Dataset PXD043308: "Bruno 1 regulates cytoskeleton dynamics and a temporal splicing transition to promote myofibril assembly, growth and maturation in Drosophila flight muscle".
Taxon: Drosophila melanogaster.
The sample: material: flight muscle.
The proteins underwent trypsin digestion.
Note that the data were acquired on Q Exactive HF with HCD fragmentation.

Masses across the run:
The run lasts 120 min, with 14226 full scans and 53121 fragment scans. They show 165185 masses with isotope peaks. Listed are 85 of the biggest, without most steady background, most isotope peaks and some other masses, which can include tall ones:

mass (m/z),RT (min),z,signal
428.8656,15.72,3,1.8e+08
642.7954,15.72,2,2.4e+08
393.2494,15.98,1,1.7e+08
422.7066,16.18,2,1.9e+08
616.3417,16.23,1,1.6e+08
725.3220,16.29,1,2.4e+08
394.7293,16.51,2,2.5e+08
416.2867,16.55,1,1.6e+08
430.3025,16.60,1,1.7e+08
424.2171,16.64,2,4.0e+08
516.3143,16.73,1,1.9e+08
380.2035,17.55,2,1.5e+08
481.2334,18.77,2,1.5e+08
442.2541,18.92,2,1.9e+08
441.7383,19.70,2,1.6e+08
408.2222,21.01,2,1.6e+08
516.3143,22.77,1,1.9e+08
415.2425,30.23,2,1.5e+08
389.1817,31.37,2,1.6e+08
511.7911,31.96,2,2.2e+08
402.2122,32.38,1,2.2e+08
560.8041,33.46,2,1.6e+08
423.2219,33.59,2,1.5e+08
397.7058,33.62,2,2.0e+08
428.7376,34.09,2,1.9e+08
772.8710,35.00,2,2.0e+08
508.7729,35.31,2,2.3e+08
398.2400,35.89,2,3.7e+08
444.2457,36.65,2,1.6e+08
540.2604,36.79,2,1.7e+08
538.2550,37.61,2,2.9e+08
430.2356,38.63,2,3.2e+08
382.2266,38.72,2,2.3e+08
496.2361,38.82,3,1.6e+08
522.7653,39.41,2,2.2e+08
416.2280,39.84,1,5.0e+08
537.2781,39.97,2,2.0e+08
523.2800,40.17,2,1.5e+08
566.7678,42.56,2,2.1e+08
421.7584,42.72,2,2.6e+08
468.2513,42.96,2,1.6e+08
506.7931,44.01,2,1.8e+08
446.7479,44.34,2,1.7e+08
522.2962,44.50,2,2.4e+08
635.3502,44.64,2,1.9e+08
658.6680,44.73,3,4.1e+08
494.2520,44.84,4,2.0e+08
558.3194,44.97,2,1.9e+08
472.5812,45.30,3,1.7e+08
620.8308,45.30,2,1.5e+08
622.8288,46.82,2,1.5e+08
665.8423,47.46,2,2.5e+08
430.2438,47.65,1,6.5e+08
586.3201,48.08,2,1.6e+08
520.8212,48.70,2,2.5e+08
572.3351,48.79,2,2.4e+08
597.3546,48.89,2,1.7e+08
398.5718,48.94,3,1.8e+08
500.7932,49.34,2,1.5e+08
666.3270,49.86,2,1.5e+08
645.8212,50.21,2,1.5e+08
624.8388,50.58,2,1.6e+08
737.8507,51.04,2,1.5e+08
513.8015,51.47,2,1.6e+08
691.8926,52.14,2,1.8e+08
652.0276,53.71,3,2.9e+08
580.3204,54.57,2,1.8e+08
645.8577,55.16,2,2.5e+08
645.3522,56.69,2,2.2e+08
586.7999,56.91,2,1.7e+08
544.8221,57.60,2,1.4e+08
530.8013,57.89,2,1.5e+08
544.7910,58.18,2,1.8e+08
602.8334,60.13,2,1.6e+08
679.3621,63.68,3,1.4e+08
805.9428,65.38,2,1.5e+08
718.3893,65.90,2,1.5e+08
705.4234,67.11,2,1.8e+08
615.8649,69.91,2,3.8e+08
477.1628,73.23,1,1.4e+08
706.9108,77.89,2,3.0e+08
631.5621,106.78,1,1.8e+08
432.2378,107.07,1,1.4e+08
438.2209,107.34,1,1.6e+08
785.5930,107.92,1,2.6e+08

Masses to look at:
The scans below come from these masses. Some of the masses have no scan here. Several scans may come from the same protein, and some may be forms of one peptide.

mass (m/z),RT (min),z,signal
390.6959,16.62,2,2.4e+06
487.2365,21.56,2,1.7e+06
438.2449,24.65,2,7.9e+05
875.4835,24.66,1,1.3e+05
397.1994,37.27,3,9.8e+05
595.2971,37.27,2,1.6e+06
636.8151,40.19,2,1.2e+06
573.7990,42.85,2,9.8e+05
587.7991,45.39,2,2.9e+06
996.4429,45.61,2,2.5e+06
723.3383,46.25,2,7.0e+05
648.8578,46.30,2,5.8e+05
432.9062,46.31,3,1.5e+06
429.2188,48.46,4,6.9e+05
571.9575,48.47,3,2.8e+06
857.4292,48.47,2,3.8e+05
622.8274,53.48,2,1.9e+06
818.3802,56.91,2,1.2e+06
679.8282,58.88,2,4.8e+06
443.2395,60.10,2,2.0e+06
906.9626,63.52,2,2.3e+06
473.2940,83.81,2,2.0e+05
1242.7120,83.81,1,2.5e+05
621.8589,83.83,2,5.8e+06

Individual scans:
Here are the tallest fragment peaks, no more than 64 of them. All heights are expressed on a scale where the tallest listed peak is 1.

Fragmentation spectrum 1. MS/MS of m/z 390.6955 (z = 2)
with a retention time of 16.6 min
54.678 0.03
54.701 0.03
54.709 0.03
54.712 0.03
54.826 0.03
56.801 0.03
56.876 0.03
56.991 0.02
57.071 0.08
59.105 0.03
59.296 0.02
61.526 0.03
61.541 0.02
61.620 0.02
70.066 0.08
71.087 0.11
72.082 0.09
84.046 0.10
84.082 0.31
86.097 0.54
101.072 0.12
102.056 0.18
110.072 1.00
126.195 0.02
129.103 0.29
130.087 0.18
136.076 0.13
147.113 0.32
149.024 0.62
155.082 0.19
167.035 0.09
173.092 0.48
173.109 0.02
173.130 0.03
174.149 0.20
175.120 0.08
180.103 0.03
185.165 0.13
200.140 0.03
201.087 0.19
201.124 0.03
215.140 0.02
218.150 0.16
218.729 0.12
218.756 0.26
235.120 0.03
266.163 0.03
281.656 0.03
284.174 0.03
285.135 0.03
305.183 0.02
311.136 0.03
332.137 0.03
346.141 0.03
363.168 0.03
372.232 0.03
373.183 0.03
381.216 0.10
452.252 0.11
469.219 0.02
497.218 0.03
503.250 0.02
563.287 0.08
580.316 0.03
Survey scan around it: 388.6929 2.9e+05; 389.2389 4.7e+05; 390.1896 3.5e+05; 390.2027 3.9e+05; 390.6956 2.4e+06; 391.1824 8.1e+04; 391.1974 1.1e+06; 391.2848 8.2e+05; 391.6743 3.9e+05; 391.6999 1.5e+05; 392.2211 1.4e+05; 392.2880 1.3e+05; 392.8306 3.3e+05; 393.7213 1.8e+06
Interpreted peaks:
m/z 147.113: y1 +K
m/z 218.150: y2 +A
m/z 381.216: y3 +Y
m/z 452.252: y4 +A
m/z 580.316: y5 +Q
m/z 201.087: b2 +AE
m/z 129.103: y1-H2O
m/z 130.087: y1-NH3
m/z 200.140: y2-H2O
m/z 201.124: y2-NH3
m/z 563.287: y5-NH3
m/z 311.136: b3-H2O
m/z 173.092: a2
m/z 363.168: internal-QAY
m/z 84.046: imm(E-H2O)
m/z 84.082: imm(K-NH3)
m/z 101.072: imm(Q)
m/z 102.056: imm(E)
m/z 136.076: imm(Y)
Top hit: AEQAYAK [0.90]
Protein: LD24721p (Sgt, Q9VJD4)

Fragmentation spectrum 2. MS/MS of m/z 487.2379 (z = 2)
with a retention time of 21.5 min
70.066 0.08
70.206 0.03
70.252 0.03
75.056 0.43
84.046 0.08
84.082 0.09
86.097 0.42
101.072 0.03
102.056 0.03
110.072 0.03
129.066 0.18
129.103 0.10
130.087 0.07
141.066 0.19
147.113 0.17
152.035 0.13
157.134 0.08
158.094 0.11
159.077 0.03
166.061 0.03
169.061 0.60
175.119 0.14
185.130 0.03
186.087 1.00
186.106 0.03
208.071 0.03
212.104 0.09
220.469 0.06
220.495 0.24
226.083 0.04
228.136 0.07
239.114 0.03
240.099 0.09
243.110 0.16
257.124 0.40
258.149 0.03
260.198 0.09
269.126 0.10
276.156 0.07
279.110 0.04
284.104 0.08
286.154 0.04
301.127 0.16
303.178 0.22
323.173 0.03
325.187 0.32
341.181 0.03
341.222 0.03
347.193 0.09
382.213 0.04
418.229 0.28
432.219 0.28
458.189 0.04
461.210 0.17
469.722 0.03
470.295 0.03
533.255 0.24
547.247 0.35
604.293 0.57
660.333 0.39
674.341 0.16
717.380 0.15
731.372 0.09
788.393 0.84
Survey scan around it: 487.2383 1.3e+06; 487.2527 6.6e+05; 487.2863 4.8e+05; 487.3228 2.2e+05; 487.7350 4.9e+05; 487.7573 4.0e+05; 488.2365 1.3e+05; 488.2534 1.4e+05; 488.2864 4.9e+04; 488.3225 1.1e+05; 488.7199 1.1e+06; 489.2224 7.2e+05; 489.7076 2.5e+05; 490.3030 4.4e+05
Interpreted peaks:
m/z 175.119: y1 +R
m/z 303.178: y2 +Q
m/z 432.219: y3 +E
m/z 547.247: y4 +D
m/z 660.333: y5 +L
m/z 731.372: y6 +A
m/z 788.393: y7 +G
m/z 186.087: b2 +GQ
m/z 243.110: b3 +G
m/z 286.154: y2-NH3
m/z 169.061: b2-NH3
m/z 226.083: b3-NH3
m/z 158.094: a2
m/z 129.066: internal-GA
m/z 157.134: internal-AL-CO
m/z 185.130: internal-AL
m/z 257.124: internal-QGA
m/z 84.046: imm(E-H2O)
m/z 86.097: imm(L/I)
m/z 101.072: imm(Q)
m/z 102.056: imm(E)
Top hit: GQGALDEQR [0.99]
Protein: Small ribosomal subunit protein mS23 (mRpS23, Q8IP62)

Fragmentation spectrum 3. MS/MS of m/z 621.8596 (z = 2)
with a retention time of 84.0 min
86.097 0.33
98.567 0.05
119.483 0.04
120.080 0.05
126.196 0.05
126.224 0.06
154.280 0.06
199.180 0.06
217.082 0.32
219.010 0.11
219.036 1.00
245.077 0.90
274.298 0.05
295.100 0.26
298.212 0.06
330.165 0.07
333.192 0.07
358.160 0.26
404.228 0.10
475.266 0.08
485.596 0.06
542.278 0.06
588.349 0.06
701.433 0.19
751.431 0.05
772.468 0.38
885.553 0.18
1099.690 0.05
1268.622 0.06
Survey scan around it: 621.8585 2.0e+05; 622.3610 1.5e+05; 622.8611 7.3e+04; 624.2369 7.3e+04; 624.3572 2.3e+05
Interpreted peaks:
m/z 333.192: y2 +WK
m/z 404.228: y3 +A
m/z 475.266: y4 +A
m/z 588.349: y5 +L
m/z 701.433: y6 +L
m/z 772.468: y7 +A
m/z 885.553: y8 +L
m/z 245.077: b2 +DE
m/z 358.160: b3 +L
m/z 542.278: b5 +LA
m/z 217.082: a2
m/z 330.165: a3
m/z 298.212: internal-LLA
m/z 86.097: imm(L/I)
Top hit: DELLALLAAWK [0.99]
Protein: IP20458p (CG15778-RA, B3DMV2)

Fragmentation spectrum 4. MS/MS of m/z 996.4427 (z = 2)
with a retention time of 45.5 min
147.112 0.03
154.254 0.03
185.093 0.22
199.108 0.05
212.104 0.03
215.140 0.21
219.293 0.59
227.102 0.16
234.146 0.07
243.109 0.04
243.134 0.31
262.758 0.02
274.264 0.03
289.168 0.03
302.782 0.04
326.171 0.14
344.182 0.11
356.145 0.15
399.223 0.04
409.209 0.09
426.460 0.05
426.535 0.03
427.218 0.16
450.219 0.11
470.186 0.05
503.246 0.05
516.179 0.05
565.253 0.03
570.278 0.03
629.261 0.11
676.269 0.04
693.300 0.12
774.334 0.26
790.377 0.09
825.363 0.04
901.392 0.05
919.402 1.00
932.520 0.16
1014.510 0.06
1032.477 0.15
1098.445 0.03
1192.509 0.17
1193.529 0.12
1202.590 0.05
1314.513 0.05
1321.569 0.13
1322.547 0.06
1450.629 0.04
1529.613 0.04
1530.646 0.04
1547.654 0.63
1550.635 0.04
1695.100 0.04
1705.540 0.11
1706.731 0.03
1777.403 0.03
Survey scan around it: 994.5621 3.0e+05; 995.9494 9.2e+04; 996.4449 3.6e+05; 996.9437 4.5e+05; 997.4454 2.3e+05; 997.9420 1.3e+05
Interpreted peaks:
m/z 147.112: y1 +K
m/z 234.146: y2 +S
m/z 450.219: y4 +SE
m/z 565.253: y5 +D
m/z 693.300: y6 +Q
m/z 919.402: y8 +PE
m/z 1032.477: y9 +L
m/z 1192.509: y10 +C(cam)
m/z 1321.569: y11 +E
m/z 1450.629: y12 +E
m/z 1547.654: y13 +P
m/z 774.334: y13++
m/z 243.134: b2 +LE
m/z 344.182: b3 +T
m/z 676.269: y6-NH3
m/z 901.392: y8-H2O
m/z 1529.613: y13-H2O
m/z 1530.646: y13-NH3
m/z 326.171: b3-H2O
m/z 427.218: b4-H2O
m/z 215.140: a2
m/z 199.108: internal-TP
m/z 227.102: internal-PE
m/z 356.145: internal-PEE
m/z 470.186: internal-PEQD
m/z 516.179: internal-PEEC(cam)
m/z 629.261: internal-PEEC(cam)L
Top hit: LETTPEEC(cam)LPEQDSESK [0.99]
Protein: Small ribosomal subunit protein mS23 (mRpS23, Q8IP62)

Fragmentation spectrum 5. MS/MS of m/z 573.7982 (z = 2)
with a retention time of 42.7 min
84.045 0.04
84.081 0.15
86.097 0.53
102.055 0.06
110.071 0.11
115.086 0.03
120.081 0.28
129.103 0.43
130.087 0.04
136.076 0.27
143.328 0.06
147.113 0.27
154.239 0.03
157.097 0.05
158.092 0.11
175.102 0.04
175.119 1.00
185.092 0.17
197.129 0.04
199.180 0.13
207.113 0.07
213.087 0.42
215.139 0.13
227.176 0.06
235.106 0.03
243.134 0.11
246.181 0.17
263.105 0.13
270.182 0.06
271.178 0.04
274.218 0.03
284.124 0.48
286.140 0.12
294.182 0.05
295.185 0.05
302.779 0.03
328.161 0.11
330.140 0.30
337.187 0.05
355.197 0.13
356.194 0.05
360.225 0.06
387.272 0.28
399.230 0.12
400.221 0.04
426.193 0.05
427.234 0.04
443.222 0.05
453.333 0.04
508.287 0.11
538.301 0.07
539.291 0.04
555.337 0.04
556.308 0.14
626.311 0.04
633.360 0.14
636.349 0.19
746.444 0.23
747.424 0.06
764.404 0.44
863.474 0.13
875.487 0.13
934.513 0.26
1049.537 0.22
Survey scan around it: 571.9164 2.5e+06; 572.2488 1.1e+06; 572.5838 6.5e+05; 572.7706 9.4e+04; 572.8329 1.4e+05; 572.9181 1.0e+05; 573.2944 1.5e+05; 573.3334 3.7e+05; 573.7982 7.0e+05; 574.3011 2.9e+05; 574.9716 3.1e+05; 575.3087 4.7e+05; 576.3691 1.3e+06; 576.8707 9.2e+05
Interpreted peaks:
m/z 175.119: y1 +R
m/z 508.287: y4 +SFV
m/z 636.349: y5 +Q
m/z 764.404: y6 +Q
m/z 863.474: y7 +V
m/z 934.513: y8 +A
m/z 1049.537: y9 +D
m/z 213.087: b2 +PD
m/z 284.124: b3 +A
m/z 158.092: y1-NH3
m/z 185.092: a2
m/z 207.113: internal-SF-CO
m/z 235.106: internal-SF
m/z 286.140: internal-DAV
m/z 356.194: internal-VQQ
m/z 443.222: internal-VQQS
m/z 84.045: imm(Q-NH3)
m/z 120.081: imm(F)
Top hit: PDAVQQSFVR [0.99]
Protein: LD24721p (Sgt, Q9VJD4)

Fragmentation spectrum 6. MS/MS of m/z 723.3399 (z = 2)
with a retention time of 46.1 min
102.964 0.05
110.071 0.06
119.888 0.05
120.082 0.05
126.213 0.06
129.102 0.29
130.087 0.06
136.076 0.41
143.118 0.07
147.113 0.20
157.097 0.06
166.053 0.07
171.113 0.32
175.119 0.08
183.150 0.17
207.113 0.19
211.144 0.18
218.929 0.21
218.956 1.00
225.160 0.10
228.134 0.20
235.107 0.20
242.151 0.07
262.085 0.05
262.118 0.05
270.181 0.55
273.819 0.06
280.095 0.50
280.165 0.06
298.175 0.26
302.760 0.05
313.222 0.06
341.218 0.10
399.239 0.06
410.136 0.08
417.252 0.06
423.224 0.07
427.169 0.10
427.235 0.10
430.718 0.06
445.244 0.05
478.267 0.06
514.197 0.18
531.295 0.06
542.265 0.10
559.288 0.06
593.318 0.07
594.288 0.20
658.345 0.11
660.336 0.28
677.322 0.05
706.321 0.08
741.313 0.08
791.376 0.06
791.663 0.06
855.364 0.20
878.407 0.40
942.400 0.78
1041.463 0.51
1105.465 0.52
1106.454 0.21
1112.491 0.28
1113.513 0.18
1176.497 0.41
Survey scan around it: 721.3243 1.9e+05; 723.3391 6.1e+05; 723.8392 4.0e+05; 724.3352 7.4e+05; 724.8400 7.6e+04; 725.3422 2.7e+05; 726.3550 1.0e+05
Interpreted peaks:
m/z 147.113: y1 +K
m/z 423.224: y3 +FE
m/z 594.288: y5 +GN
m/z 855.364: y7 +NM(ox)
m/z 942.400: y8 +S
m/z 1105.465: y9 +Y
m/z 1176.497: y10 +A
m/z 171.113: b2 +LG
m/z 270.181: b3 +V
m/z 341.218: b4 +A
m/z 129.102: y1-H2O
m/z 130.087: y1-NH3
m/z 677.322: y6-CH4SO
m/z 1041.463: y9-CH4SO
m/z 143.118: a2
m/z 313.222: a4
m/z 228.134: internal-GVA
m/z 120.082: imm(F)
m/z 136.076: imm(Y)
Top hit: LGVAYSNM(ox)GNFEK [0.99]
Protein: LD24721p (Sgt, Q9VJD4)

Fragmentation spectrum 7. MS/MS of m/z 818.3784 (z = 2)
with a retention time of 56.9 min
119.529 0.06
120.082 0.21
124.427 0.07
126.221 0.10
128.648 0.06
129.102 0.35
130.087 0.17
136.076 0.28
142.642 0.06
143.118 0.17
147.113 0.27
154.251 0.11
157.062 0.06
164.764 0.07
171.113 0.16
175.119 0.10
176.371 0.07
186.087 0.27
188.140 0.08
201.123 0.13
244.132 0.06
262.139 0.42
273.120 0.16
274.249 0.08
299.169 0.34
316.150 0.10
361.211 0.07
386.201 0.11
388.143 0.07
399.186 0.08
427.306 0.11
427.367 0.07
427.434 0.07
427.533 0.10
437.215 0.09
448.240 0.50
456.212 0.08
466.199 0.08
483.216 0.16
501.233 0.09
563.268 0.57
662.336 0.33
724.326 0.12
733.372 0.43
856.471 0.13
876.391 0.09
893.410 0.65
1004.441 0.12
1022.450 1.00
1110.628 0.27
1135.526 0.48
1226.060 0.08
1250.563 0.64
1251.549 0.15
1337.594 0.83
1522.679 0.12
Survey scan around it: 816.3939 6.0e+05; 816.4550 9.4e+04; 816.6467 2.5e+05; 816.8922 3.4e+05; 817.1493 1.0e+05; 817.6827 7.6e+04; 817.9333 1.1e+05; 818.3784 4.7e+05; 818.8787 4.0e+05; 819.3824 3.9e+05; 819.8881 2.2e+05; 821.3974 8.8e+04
Interpreted peaks:
m/z 147.113: y1 +K
m/z 262.139: y2 +D
m/z 361.211: y3 +V
m/z 448.240: y4 +S
m/z 563.268: y5 +D
m/z 662.336: y6 +V
m/z 733.372: y7 +A
m/z 893.410: y8 +C(cam)
m/z 1022.450: y9 +E
m/z 1135.526: y10 +I
m/z 1250.563: y11 +D
m/z 1337.594: y12 +S
m/z 1522.679: y14 +GQ
m/z 171.113: b2 +IG
m/z 299.169: b3 +Q
m/z 386.201: b4 +S
m/z 501.233: b5 +D
m/z 129.102: y1-H2O
m/z 130.087: y1-NH3
m/z 244.132: y2-H2O
m/z 876.391: y8-NH3
m/z 1004.441: y9-H2O
m/z 724.326: y13-H2O++
m/z 483.216: b5-H2O
m/z 143.118: a2
m/z 186.087: internal-GQ
m/z 273.120: internal-GQS
m/z 316.150: internal-SDI
Top hit: IGQSDIEC(cam)AVDSVDK [0.99]
Protein: LD43819p (Dmel\CG1416, Q9V9Q4)

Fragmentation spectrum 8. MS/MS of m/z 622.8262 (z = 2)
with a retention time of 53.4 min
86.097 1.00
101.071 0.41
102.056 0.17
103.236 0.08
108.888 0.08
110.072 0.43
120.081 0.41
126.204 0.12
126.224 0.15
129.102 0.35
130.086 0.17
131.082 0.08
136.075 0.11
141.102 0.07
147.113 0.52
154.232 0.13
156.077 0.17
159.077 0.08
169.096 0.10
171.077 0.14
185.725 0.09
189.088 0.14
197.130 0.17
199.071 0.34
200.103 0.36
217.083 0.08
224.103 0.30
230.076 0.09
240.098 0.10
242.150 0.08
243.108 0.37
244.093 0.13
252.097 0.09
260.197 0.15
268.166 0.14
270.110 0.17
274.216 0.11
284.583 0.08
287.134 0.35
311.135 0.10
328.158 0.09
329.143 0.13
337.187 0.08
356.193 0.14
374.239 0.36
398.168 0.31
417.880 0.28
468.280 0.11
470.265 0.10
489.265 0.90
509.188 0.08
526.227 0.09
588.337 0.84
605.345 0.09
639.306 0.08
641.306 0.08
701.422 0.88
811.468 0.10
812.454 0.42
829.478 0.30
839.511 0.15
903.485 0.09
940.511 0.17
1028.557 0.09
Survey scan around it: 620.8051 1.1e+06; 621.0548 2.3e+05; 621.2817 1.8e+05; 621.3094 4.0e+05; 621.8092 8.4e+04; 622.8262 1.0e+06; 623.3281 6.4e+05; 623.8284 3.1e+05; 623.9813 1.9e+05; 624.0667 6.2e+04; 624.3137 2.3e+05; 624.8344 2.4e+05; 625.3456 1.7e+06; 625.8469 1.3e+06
Interpreted peaks:
m/z 147.113: y1 +K
m/z 260.197: y2 +L
m/z 374.239: y3 +N
m/z 489.265: y4 +D
m/z 588.337: y5 +V
m/z 701.422: y6 +L
m/z 829.478: y7 +Q
m/z 217.083: b2 +ES
m/z 129.102: y1-H2O
m/z 130.086: y1-NH3
m/z 811.468: y7-H2O
m/z 812.454: y7-NH3
m/z 940.511: y8-NH3
m/z 470.265: y8-H2O++
m/z 199.071: b2-H2O
m/z 270.110: b3-H2O
m/z 398.168: b4-H2O
m/z 526.227: b5-H2O
m/z 639.306: b6-H2O
m/z 102.056: a1
m/z 189.088: a2
m/z 131.082: internal-SA-CO
m/z 159.077: internal-SA
m/z 200.103: internal-AQ
m/z 230.076: internal-DN
m/z 242.150: internal-QL
m/z 287.134: internal-SAQ
m/z 329.143: internal-VDN
m/z 86.097: imm(L/I)
m/z 101.071: imm(Q)
Top hit: ESAQQLVDNLK [0.99]
Protein: Mushroom body defect, isoform H (mud, Q8IR55)

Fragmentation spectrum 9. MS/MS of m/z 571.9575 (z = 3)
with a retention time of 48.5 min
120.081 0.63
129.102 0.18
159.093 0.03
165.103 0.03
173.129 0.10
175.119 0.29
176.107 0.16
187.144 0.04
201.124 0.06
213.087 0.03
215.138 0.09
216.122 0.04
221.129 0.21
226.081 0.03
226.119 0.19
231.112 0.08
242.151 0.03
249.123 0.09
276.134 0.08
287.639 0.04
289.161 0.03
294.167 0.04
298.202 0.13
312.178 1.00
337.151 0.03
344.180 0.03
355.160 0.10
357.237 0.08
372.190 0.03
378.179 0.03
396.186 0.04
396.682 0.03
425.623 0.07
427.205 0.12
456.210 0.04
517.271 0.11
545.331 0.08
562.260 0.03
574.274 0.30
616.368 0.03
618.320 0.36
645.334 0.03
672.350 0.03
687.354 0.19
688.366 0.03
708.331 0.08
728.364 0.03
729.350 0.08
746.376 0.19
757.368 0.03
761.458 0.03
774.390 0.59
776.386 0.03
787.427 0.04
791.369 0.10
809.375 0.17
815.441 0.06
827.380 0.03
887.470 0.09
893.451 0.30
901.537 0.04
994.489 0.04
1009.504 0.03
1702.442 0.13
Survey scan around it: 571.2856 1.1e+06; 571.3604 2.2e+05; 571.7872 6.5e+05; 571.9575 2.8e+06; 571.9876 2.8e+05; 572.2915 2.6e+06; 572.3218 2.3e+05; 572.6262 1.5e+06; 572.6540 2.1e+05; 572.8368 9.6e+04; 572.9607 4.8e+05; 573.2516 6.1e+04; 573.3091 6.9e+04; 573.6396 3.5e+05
Interpreted peaks:
m/z 175.119: y1 +R
m/z 312.178: y2 +H
m/z 427.205: y3 +D
m/z 574.274: y4 +F
m/z 287.639: y4++
m/z 687.354: y5 +L
m/z 344.180: y5++
m/z 774.390: y6 +S
m/z 887.470: y7 +I
m/z 372.190: b3 +ENK
m/z 827.380: b7
m/z 294.167: y2-H2O
m/z 757.368: y6-NH3
m/z 226.081: b2-H2O
m/z 355.160: b3-NH3
m/z 226.119: b4-H2O++
m/z 708.331: b6-H2O
m/z 809.375: b7-H2O
m/z 1009.504: b9-H2O
m/z 173.129: internal-IS-CO
m/z 187.144: internal-TI-CO
m/z 201.124: internal-IS
m/z 215.138: internal-TI
m/z 456.210: internal-PQET
m/z 120.081: imm(F)
Top hit: ENKPQETISLFDHR [0.99]
Protein: Small ribosomal subunit protein mS23 (mRpS23, Q8IP62)
Probably mixed in: FTFQTEVNR (2+), giving b2 249.123, y2 289.161, y4 517.271, y5 618.320, y6 746.376, y7 893.451, y8 994.489

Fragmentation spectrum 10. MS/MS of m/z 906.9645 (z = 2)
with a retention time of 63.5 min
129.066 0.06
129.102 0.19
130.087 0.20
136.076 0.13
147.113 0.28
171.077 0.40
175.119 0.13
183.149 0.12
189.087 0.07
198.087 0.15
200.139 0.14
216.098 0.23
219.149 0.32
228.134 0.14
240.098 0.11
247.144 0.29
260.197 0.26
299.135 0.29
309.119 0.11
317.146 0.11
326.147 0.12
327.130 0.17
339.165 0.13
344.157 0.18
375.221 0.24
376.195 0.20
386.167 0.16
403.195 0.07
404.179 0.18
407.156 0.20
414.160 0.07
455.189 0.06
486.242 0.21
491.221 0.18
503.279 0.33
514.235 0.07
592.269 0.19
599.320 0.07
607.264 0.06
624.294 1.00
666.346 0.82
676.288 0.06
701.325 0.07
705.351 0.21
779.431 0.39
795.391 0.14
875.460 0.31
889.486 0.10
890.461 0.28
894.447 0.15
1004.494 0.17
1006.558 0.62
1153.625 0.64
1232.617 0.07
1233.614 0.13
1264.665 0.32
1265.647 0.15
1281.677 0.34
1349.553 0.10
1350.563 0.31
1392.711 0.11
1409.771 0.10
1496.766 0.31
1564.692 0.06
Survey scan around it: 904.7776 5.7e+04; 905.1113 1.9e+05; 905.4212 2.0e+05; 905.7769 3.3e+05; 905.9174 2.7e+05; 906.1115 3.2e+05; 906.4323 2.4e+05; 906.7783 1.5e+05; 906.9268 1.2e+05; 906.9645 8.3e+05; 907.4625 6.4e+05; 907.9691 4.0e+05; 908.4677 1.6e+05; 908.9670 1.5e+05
Interpreted peaks:
m/z 147.113: y1 +K
m/z 260.197: y2 +L
m/z 375.221: y3 +D
m/z 503.279: y4 +Q
m/z 666.346: y5 +Y
m/z 779.431: y6 +I
m/z 1006.558: y8 +VQ
m/z 1153.625: y9 +F
m/z 1281.677: y10 +Q
m/z 1496.766: y12 +SQ
m/z 189.087: b2 +ST
m/z 317.146: b3 +Q
m/z 404.179: b4 +S
m/z 129.102: y1-H2O
m/z 130.087: y1-NH3
m/z 889.486: y7-H2O
m/z 890.461: y7-NH3
m/z 1264.665: y10-NH3
m/z 1392.711: y11-NH3
m/z 171.077: b2-H2O
m/z 299.135: b3-H2O
m/z 386.167: b4-H2O
m/z 198.087: internal-QS-H2O
m/z 200.139: internal-VQ-CO
m/z 216.098: internal-QS
m/z 219.149: internal-FV-CO
m/z 228.134: internal-VQ
m/z 247.144: internal-FV
m/z 326.147: internal-QSQ-H2O
m/z 344.157: internal-QSQ
m/z 407.156: internal-YQD
m/z 491.221: internal-SQQF
m/z 136.076: imm(Y)
Top hit: STQSQQFVQIYQDLK [0.99]
Protein: Small ribosomal subunit protein mS23 (mRpS23, Q8IP62)

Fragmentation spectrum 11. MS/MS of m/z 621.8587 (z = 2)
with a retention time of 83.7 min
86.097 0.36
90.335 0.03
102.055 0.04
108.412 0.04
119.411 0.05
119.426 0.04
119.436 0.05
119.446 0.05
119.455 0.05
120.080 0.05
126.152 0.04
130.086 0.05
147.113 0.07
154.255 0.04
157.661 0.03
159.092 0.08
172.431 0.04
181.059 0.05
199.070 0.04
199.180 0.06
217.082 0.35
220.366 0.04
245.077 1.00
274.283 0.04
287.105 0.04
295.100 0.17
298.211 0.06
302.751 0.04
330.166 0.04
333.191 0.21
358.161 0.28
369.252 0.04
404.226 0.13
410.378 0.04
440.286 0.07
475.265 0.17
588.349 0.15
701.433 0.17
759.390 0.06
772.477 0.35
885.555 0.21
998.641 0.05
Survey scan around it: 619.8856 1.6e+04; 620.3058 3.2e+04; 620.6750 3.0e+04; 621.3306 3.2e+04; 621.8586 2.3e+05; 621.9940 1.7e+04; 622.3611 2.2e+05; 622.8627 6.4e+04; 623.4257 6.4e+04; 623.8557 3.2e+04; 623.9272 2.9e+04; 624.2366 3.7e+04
The same precursor as scan 3 and at about the same time. The peaks in common include scan 3's b3, y2, y3, y4, y5, y6, y7 and y8.
Interpreted peaks:
m/z 147.113: y1 +K
m/z 333.191: y2 +W
m/z 404.226: y3 +A
m/z 475.265: y4 +A
m/z 588.349: y5 +L
m/z 701.433: y6 +L
m/z 772.477: y7 +A
m/z 885.555: y8 +L
m/z 998.641: y9 +L
m/z 245.077: b2 +DE
m/z 358.161: b3 +L
m/z 130.086: y1-NH3
m/z 217.082: a2
m/z 330.166: a3
m/z 298.211: internal-LLA
m/z 369.252: internal-ALLA
m/z 86.097: imm(L/I)
m/z 102.055: imm(E)
m/z 159.092: imm(W)
Top hit: DELLALLAAWK [0.99]
Protein: IP20458p (CG15778-RA, B3DMV2)

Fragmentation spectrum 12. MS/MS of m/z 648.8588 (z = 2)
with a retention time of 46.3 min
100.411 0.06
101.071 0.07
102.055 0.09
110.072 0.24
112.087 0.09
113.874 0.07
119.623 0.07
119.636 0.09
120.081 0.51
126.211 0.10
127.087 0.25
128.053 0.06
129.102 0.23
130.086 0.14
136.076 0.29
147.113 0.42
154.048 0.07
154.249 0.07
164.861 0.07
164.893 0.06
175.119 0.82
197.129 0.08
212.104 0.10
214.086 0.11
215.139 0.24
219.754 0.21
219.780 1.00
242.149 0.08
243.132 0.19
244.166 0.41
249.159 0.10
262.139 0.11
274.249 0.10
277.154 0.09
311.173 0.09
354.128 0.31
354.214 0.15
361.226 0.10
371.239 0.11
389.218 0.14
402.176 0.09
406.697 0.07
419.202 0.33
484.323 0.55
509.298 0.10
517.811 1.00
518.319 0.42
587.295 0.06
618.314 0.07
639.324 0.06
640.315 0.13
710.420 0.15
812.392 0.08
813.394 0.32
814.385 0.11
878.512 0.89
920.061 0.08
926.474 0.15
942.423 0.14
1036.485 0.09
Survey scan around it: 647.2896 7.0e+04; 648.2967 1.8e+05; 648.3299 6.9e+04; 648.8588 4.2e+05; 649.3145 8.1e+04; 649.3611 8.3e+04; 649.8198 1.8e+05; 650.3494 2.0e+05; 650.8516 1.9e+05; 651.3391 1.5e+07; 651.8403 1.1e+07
Interpreted peaks:
m/z 175.119: y1 +R
m/z 371.239: y3 +PV
m/z 484.323: y4 +I
m/z 710.420: y6 +PE
m/z 878.512: y8 +PA
m/z 517.811: y9++ +R
m/z 419.202: b3 +FDR
m/z 587.295: b5 +PA
m/z 813.394: b7 +PE
m/z 926.474: b8 +I
m/z 354.214: y3-NH3
m/z 509.298: y9-NH3++
m/z 402.176: b3-NH3
m/z 197.129: internal-PV
m/z 102.055: imm(E)
m/z 112.087: imm(R-NH3)
m/z 120.081: imm(F)
Top hit: FDRPAPEIPVR [0.99]
Protein: Small ribosomal subunit protein mS23 (mRpS23, Q8IP62)

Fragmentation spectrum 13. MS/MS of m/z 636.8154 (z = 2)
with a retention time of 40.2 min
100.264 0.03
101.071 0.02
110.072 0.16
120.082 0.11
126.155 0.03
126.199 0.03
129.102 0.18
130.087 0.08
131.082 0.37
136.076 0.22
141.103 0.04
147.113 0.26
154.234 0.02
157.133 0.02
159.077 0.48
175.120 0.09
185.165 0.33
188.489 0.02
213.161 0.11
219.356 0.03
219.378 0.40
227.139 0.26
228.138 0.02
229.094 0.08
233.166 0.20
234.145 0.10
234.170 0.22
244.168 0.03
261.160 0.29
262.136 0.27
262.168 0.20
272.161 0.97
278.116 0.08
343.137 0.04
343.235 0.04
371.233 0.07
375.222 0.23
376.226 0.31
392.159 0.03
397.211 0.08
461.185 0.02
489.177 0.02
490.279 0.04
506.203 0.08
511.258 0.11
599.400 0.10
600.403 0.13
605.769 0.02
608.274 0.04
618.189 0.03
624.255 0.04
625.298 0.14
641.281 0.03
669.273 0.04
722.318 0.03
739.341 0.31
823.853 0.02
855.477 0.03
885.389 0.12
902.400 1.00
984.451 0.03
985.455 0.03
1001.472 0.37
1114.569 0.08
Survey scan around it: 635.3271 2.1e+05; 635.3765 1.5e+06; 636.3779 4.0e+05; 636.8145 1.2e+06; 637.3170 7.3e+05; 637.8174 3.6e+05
Interpreted peaks:
m/z 147.113: y1 +K
m/z 234.145: y2 +S
m/z 397.211: y3 +Y
m/z 511.258: y4 +N
m/z 625.298: y5 +N
m/z 739.341: y6 +N
m/z 902.400: y7 +Y
m/z 1001.472: y8 +V
m/z 1114.569: y9 +L
m/z 159.077: b2 +SA
m/z 272.161: b3 +L
m/z 371.233: b4 +V
m/z 129.102: y1-H2O
m/z 130.087: y1-NH3
m/z 608.274: y5-NH3
m/z 722.318: y6-NH3
m/z 885.389: y7-NH3
m/z 984.451: y8-NH3
m/z 131.082: a2
m/z 244.168: a3
m/z 343.235: a4
m/z 185.165: internal-LV-CO
m/z 213.161: internal-LV
m/z 229.094: internal-NN
m/z 278.116: internal-YN
m/z 343.137: internal-NNN
m/z 376.226: internal-LVY
m/z 392.159: internal-YNN
m/z 506.203: internal-YNNN
m/z 136.076: imm(Y)
m/z 985.455: y8-NH3 iso1
Top hit: SALVYNNNYSK [0.99]
Protein: LD24721p (Sgt, Q9VJD4)

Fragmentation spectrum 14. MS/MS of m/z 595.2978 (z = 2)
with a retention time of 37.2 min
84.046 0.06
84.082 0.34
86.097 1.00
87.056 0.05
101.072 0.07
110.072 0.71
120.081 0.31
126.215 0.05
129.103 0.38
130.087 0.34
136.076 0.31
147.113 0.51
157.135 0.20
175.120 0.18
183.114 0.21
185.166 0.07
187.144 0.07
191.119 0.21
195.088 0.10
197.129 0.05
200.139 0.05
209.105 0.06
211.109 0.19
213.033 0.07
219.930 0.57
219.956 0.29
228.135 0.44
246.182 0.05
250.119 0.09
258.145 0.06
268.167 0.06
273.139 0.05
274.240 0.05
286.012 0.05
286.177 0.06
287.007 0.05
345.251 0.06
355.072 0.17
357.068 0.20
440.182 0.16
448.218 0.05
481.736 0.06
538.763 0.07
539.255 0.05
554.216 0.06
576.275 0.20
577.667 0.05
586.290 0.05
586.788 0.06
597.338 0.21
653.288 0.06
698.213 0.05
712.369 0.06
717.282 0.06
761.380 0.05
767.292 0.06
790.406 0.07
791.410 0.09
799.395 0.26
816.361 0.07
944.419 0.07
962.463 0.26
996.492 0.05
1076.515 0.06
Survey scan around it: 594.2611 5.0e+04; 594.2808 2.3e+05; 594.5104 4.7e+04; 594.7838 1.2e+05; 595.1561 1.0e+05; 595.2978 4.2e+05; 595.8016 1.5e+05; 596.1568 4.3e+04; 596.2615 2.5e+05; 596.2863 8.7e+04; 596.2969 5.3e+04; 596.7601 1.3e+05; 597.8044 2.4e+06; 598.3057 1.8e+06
Interpreted peaks:
m/z 147.113: y1 +K
m/z 246.182: y2 +V
m/z 345.251: y3 +V
m/z 597.338: y5 +HD
m/z 712.369: y6 +D
m/z 799.395: y7 +S
m/z 962.463: y8 +Y
m/z 481.736: y8++
m/z 1076.515: y9 +N
m/z 538.763: y9++
m/z 228.135: b2 +LN
m/z 944.419: b8
m/z 129.103: y1-H2O
m/z 130.087: y1-NH3
m/z 211.109: b2-NH3
m/z 200.139: a2
m/z 586.290: parent-H2O++
m/z 586.788: parent-NH3++
m/z 84.082: imm(K-NH3)
m/z 86.097: imm(L/I)
m/z 87.056: imm(N)
m/z 110.072: imm(H)
m/z 136.076: imm(Y)
Top hit: LNYSDHDVVK [0.99]
Protein: Adaptor protein complex 2, mu subunit, isoform A (AP-2mu, O62530)

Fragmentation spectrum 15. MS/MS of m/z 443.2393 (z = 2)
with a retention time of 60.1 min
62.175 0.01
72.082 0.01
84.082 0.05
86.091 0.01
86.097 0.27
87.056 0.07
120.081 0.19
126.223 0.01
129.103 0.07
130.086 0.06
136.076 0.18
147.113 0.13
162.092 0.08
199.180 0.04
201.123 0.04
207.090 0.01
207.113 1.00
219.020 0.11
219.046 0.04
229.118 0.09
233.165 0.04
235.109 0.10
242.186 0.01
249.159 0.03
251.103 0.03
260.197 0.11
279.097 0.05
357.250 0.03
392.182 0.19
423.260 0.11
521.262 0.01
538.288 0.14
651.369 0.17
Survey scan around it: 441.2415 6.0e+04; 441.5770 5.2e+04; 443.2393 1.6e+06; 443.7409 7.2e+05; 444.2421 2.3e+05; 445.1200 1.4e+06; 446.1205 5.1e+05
Interpreted peaks:
m/z 147.113: y1 +K
m/z 260.197: y2 +L
m/z 423.260: y3 +Y
m/z 538.288: y4 +D
m/z 651.369: y5 +I
m/z 235.109: b2 +SF
m/z 129.103: y1-H2O
m/z 130.086: y1-NH3
m/z 242.186: y2-H2O
m/z 521.262: y4-NH3
m/z 207.113: a2
m/z 201.123: internal-ID-CO
m/z 229.118: internal-ID
m/z 251.103: internal-DY-CO
m/z 279.097: internal-DY
m/z 392.182: internal-IDY
m/z 84.082: imm(K-NH3)
m/z 86.097: imm(L/I)
m/z 120.081: imm(F)
m/z 136.076: imm(Y)
Top hit: SFIDYLK [0.99]
Protein: LD24721p (Sgt, Q9VJD4)

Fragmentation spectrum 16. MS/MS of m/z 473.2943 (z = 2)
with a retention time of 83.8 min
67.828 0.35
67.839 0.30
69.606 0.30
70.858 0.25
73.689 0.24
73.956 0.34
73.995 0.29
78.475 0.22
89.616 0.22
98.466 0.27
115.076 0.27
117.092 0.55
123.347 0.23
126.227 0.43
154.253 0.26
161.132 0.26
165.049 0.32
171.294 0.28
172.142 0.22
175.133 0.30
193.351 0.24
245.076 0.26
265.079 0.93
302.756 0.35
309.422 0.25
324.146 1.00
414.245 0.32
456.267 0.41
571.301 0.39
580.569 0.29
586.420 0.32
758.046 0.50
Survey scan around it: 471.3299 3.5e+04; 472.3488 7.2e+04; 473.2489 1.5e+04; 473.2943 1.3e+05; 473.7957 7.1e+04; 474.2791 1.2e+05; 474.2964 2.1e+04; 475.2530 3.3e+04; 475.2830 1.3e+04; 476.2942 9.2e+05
Interpreted peaks:
m/z 586.420: y5
Top hit: MEVKVVLK [0.35]
Protein: Adaptor protein complex 2, mu subunit, isoform A (AP-2mu, O62530), if the peptide is right

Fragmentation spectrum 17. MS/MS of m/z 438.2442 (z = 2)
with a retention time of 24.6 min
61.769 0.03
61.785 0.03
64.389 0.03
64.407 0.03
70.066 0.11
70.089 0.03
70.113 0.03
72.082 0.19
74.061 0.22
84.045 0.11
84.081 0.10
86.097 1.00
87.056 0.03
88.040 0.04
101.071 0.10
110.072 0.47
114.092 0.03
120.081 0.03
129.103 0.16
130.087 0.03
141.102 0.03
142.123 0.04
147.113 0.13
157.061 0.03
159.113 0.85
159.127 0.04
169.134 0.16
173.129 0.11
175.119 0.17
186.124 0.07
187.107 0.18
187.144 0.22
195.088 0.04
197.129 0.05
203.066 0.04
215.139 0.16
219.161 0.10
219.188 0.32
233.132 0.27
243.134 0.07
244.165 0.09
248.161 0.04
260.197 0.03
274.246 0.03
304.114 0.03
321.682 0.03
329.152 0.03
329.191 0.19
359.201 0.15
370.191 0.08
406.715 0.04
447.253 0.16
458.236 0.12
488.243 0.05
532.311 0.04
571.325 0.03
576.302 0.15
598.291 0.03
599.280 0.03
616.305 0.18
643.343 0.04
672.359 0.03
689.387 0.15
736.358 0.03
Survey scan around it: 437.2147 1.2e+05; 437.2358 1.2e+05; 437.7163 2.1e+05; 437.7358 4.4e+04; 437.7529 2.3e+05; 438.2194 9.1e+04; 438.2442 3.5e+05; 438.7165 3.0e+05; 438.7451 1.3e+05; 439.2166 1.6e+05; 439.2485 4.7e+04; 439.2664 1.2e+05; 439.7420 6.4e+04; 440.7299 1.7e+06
Interpreted peaks:
m/z 147.113: y1 +K
m/z 248.161: y2 +T
m/z 447.253: y4 +AQ
m/z 576.302: y5 +E
m/z 689.387: y6 +I
m/z 187.107: b2 +SV
m/z 129.103: y1-H2O
m/z 130.087: y1-NH3
m/z 672.359: y6-NH3
m/z 159.113: a2
m/z 72.082: imm(V)
m/z 74.061: imm(T)
m/z 84.045: imm(E-H2O)
m/z 84.081: imm(K-NH3)
m/z 86.097: imm(L/I)
m/z 101.071: imm(Q)
Top hit: SVIEAQTK [0.98]
Protein: Mushroom body defect, isoform H (mud, Q8IR55)

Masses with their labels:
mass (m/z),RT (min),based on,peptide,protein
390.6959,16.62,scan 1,AEQAYAK,Sgt
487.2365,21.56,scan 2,GQGALDEQR,mRpS23
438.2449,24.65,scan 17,SVIEAQTK,mud
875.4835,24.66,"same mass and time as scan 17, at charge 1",SVIEAQTK,mud
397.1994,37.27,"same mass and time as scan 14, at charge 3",LNYSDHDVVK,AP-2mu
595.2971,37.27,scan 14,LNYSDHDVVK,AP-2mu
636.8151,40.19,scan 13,SALVYNNNYSK,Sgt
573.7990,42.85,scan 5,PDAVQQSFVR,Sgt
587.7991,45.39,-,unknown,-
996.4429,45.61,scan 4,LETTPEEC(cam)LPEQDSESK,mRpS23
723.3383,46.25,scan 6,LGVAYSNM(ox)GNFEK,Sgt
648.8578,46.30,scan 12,FDRPAPEIPVR,mRpS23
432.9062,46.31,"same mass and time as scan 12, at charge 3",FDRPAPEIPVR,mRpS23
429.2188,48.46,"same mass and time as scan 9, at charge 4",ENKPQETISLFDHR,mRpS23
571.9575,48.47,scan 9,ENKPQETISLFDHR,mRpS23
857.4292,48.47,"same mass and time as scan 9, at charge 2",ENKPQETISLFDHR,mRpS23
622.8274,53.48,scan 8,ESAQQLVDNLK,mud
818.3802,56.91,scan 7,IGQSDIEC(cam)AVDSVDK,LD43819p (Q9V9Q4)
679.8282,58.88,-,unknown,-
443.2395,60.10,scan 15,SFIDYLK,Sgt
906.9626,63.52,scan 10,STQSQQFVQIYQDLK,mRpS23
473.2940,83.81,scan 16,MEVKVVLK (only a guess),"AP-2mu, if the peptide is right"
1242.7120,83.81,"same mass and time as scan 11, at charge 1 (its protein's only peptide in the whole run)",DELLALLAAWK,IP20458p (B3DMV2) (rests on one peptide)
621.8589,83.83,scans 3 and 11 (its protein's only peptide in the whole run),DELLALLAAWK,IP20458p (B3DMV2) (rests on one peptide)

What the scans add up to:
- Scans 1, 5, 6, 13 and 15: 5 peptides of LD24721p (Sgt, Q9VJD4). These scans cover residues 2-18, 175-185 and 190-209 of its 331 residues.
- Scans 2, 4, 9, 10 and 12: 5 peptides of Small ribosomal subunit protein mS23 (mRpS23, Q8IP62). These scans cover residues 48-58, 74-87, 89-112 and 130-146 of its 189 residues.
- Scans 8 and 17: 2 peptides of Mushroom body defect, isoform H (mud, Q8IR55). These scans cover residues 1244-1251 and 1261-1271 of its 2567 residues.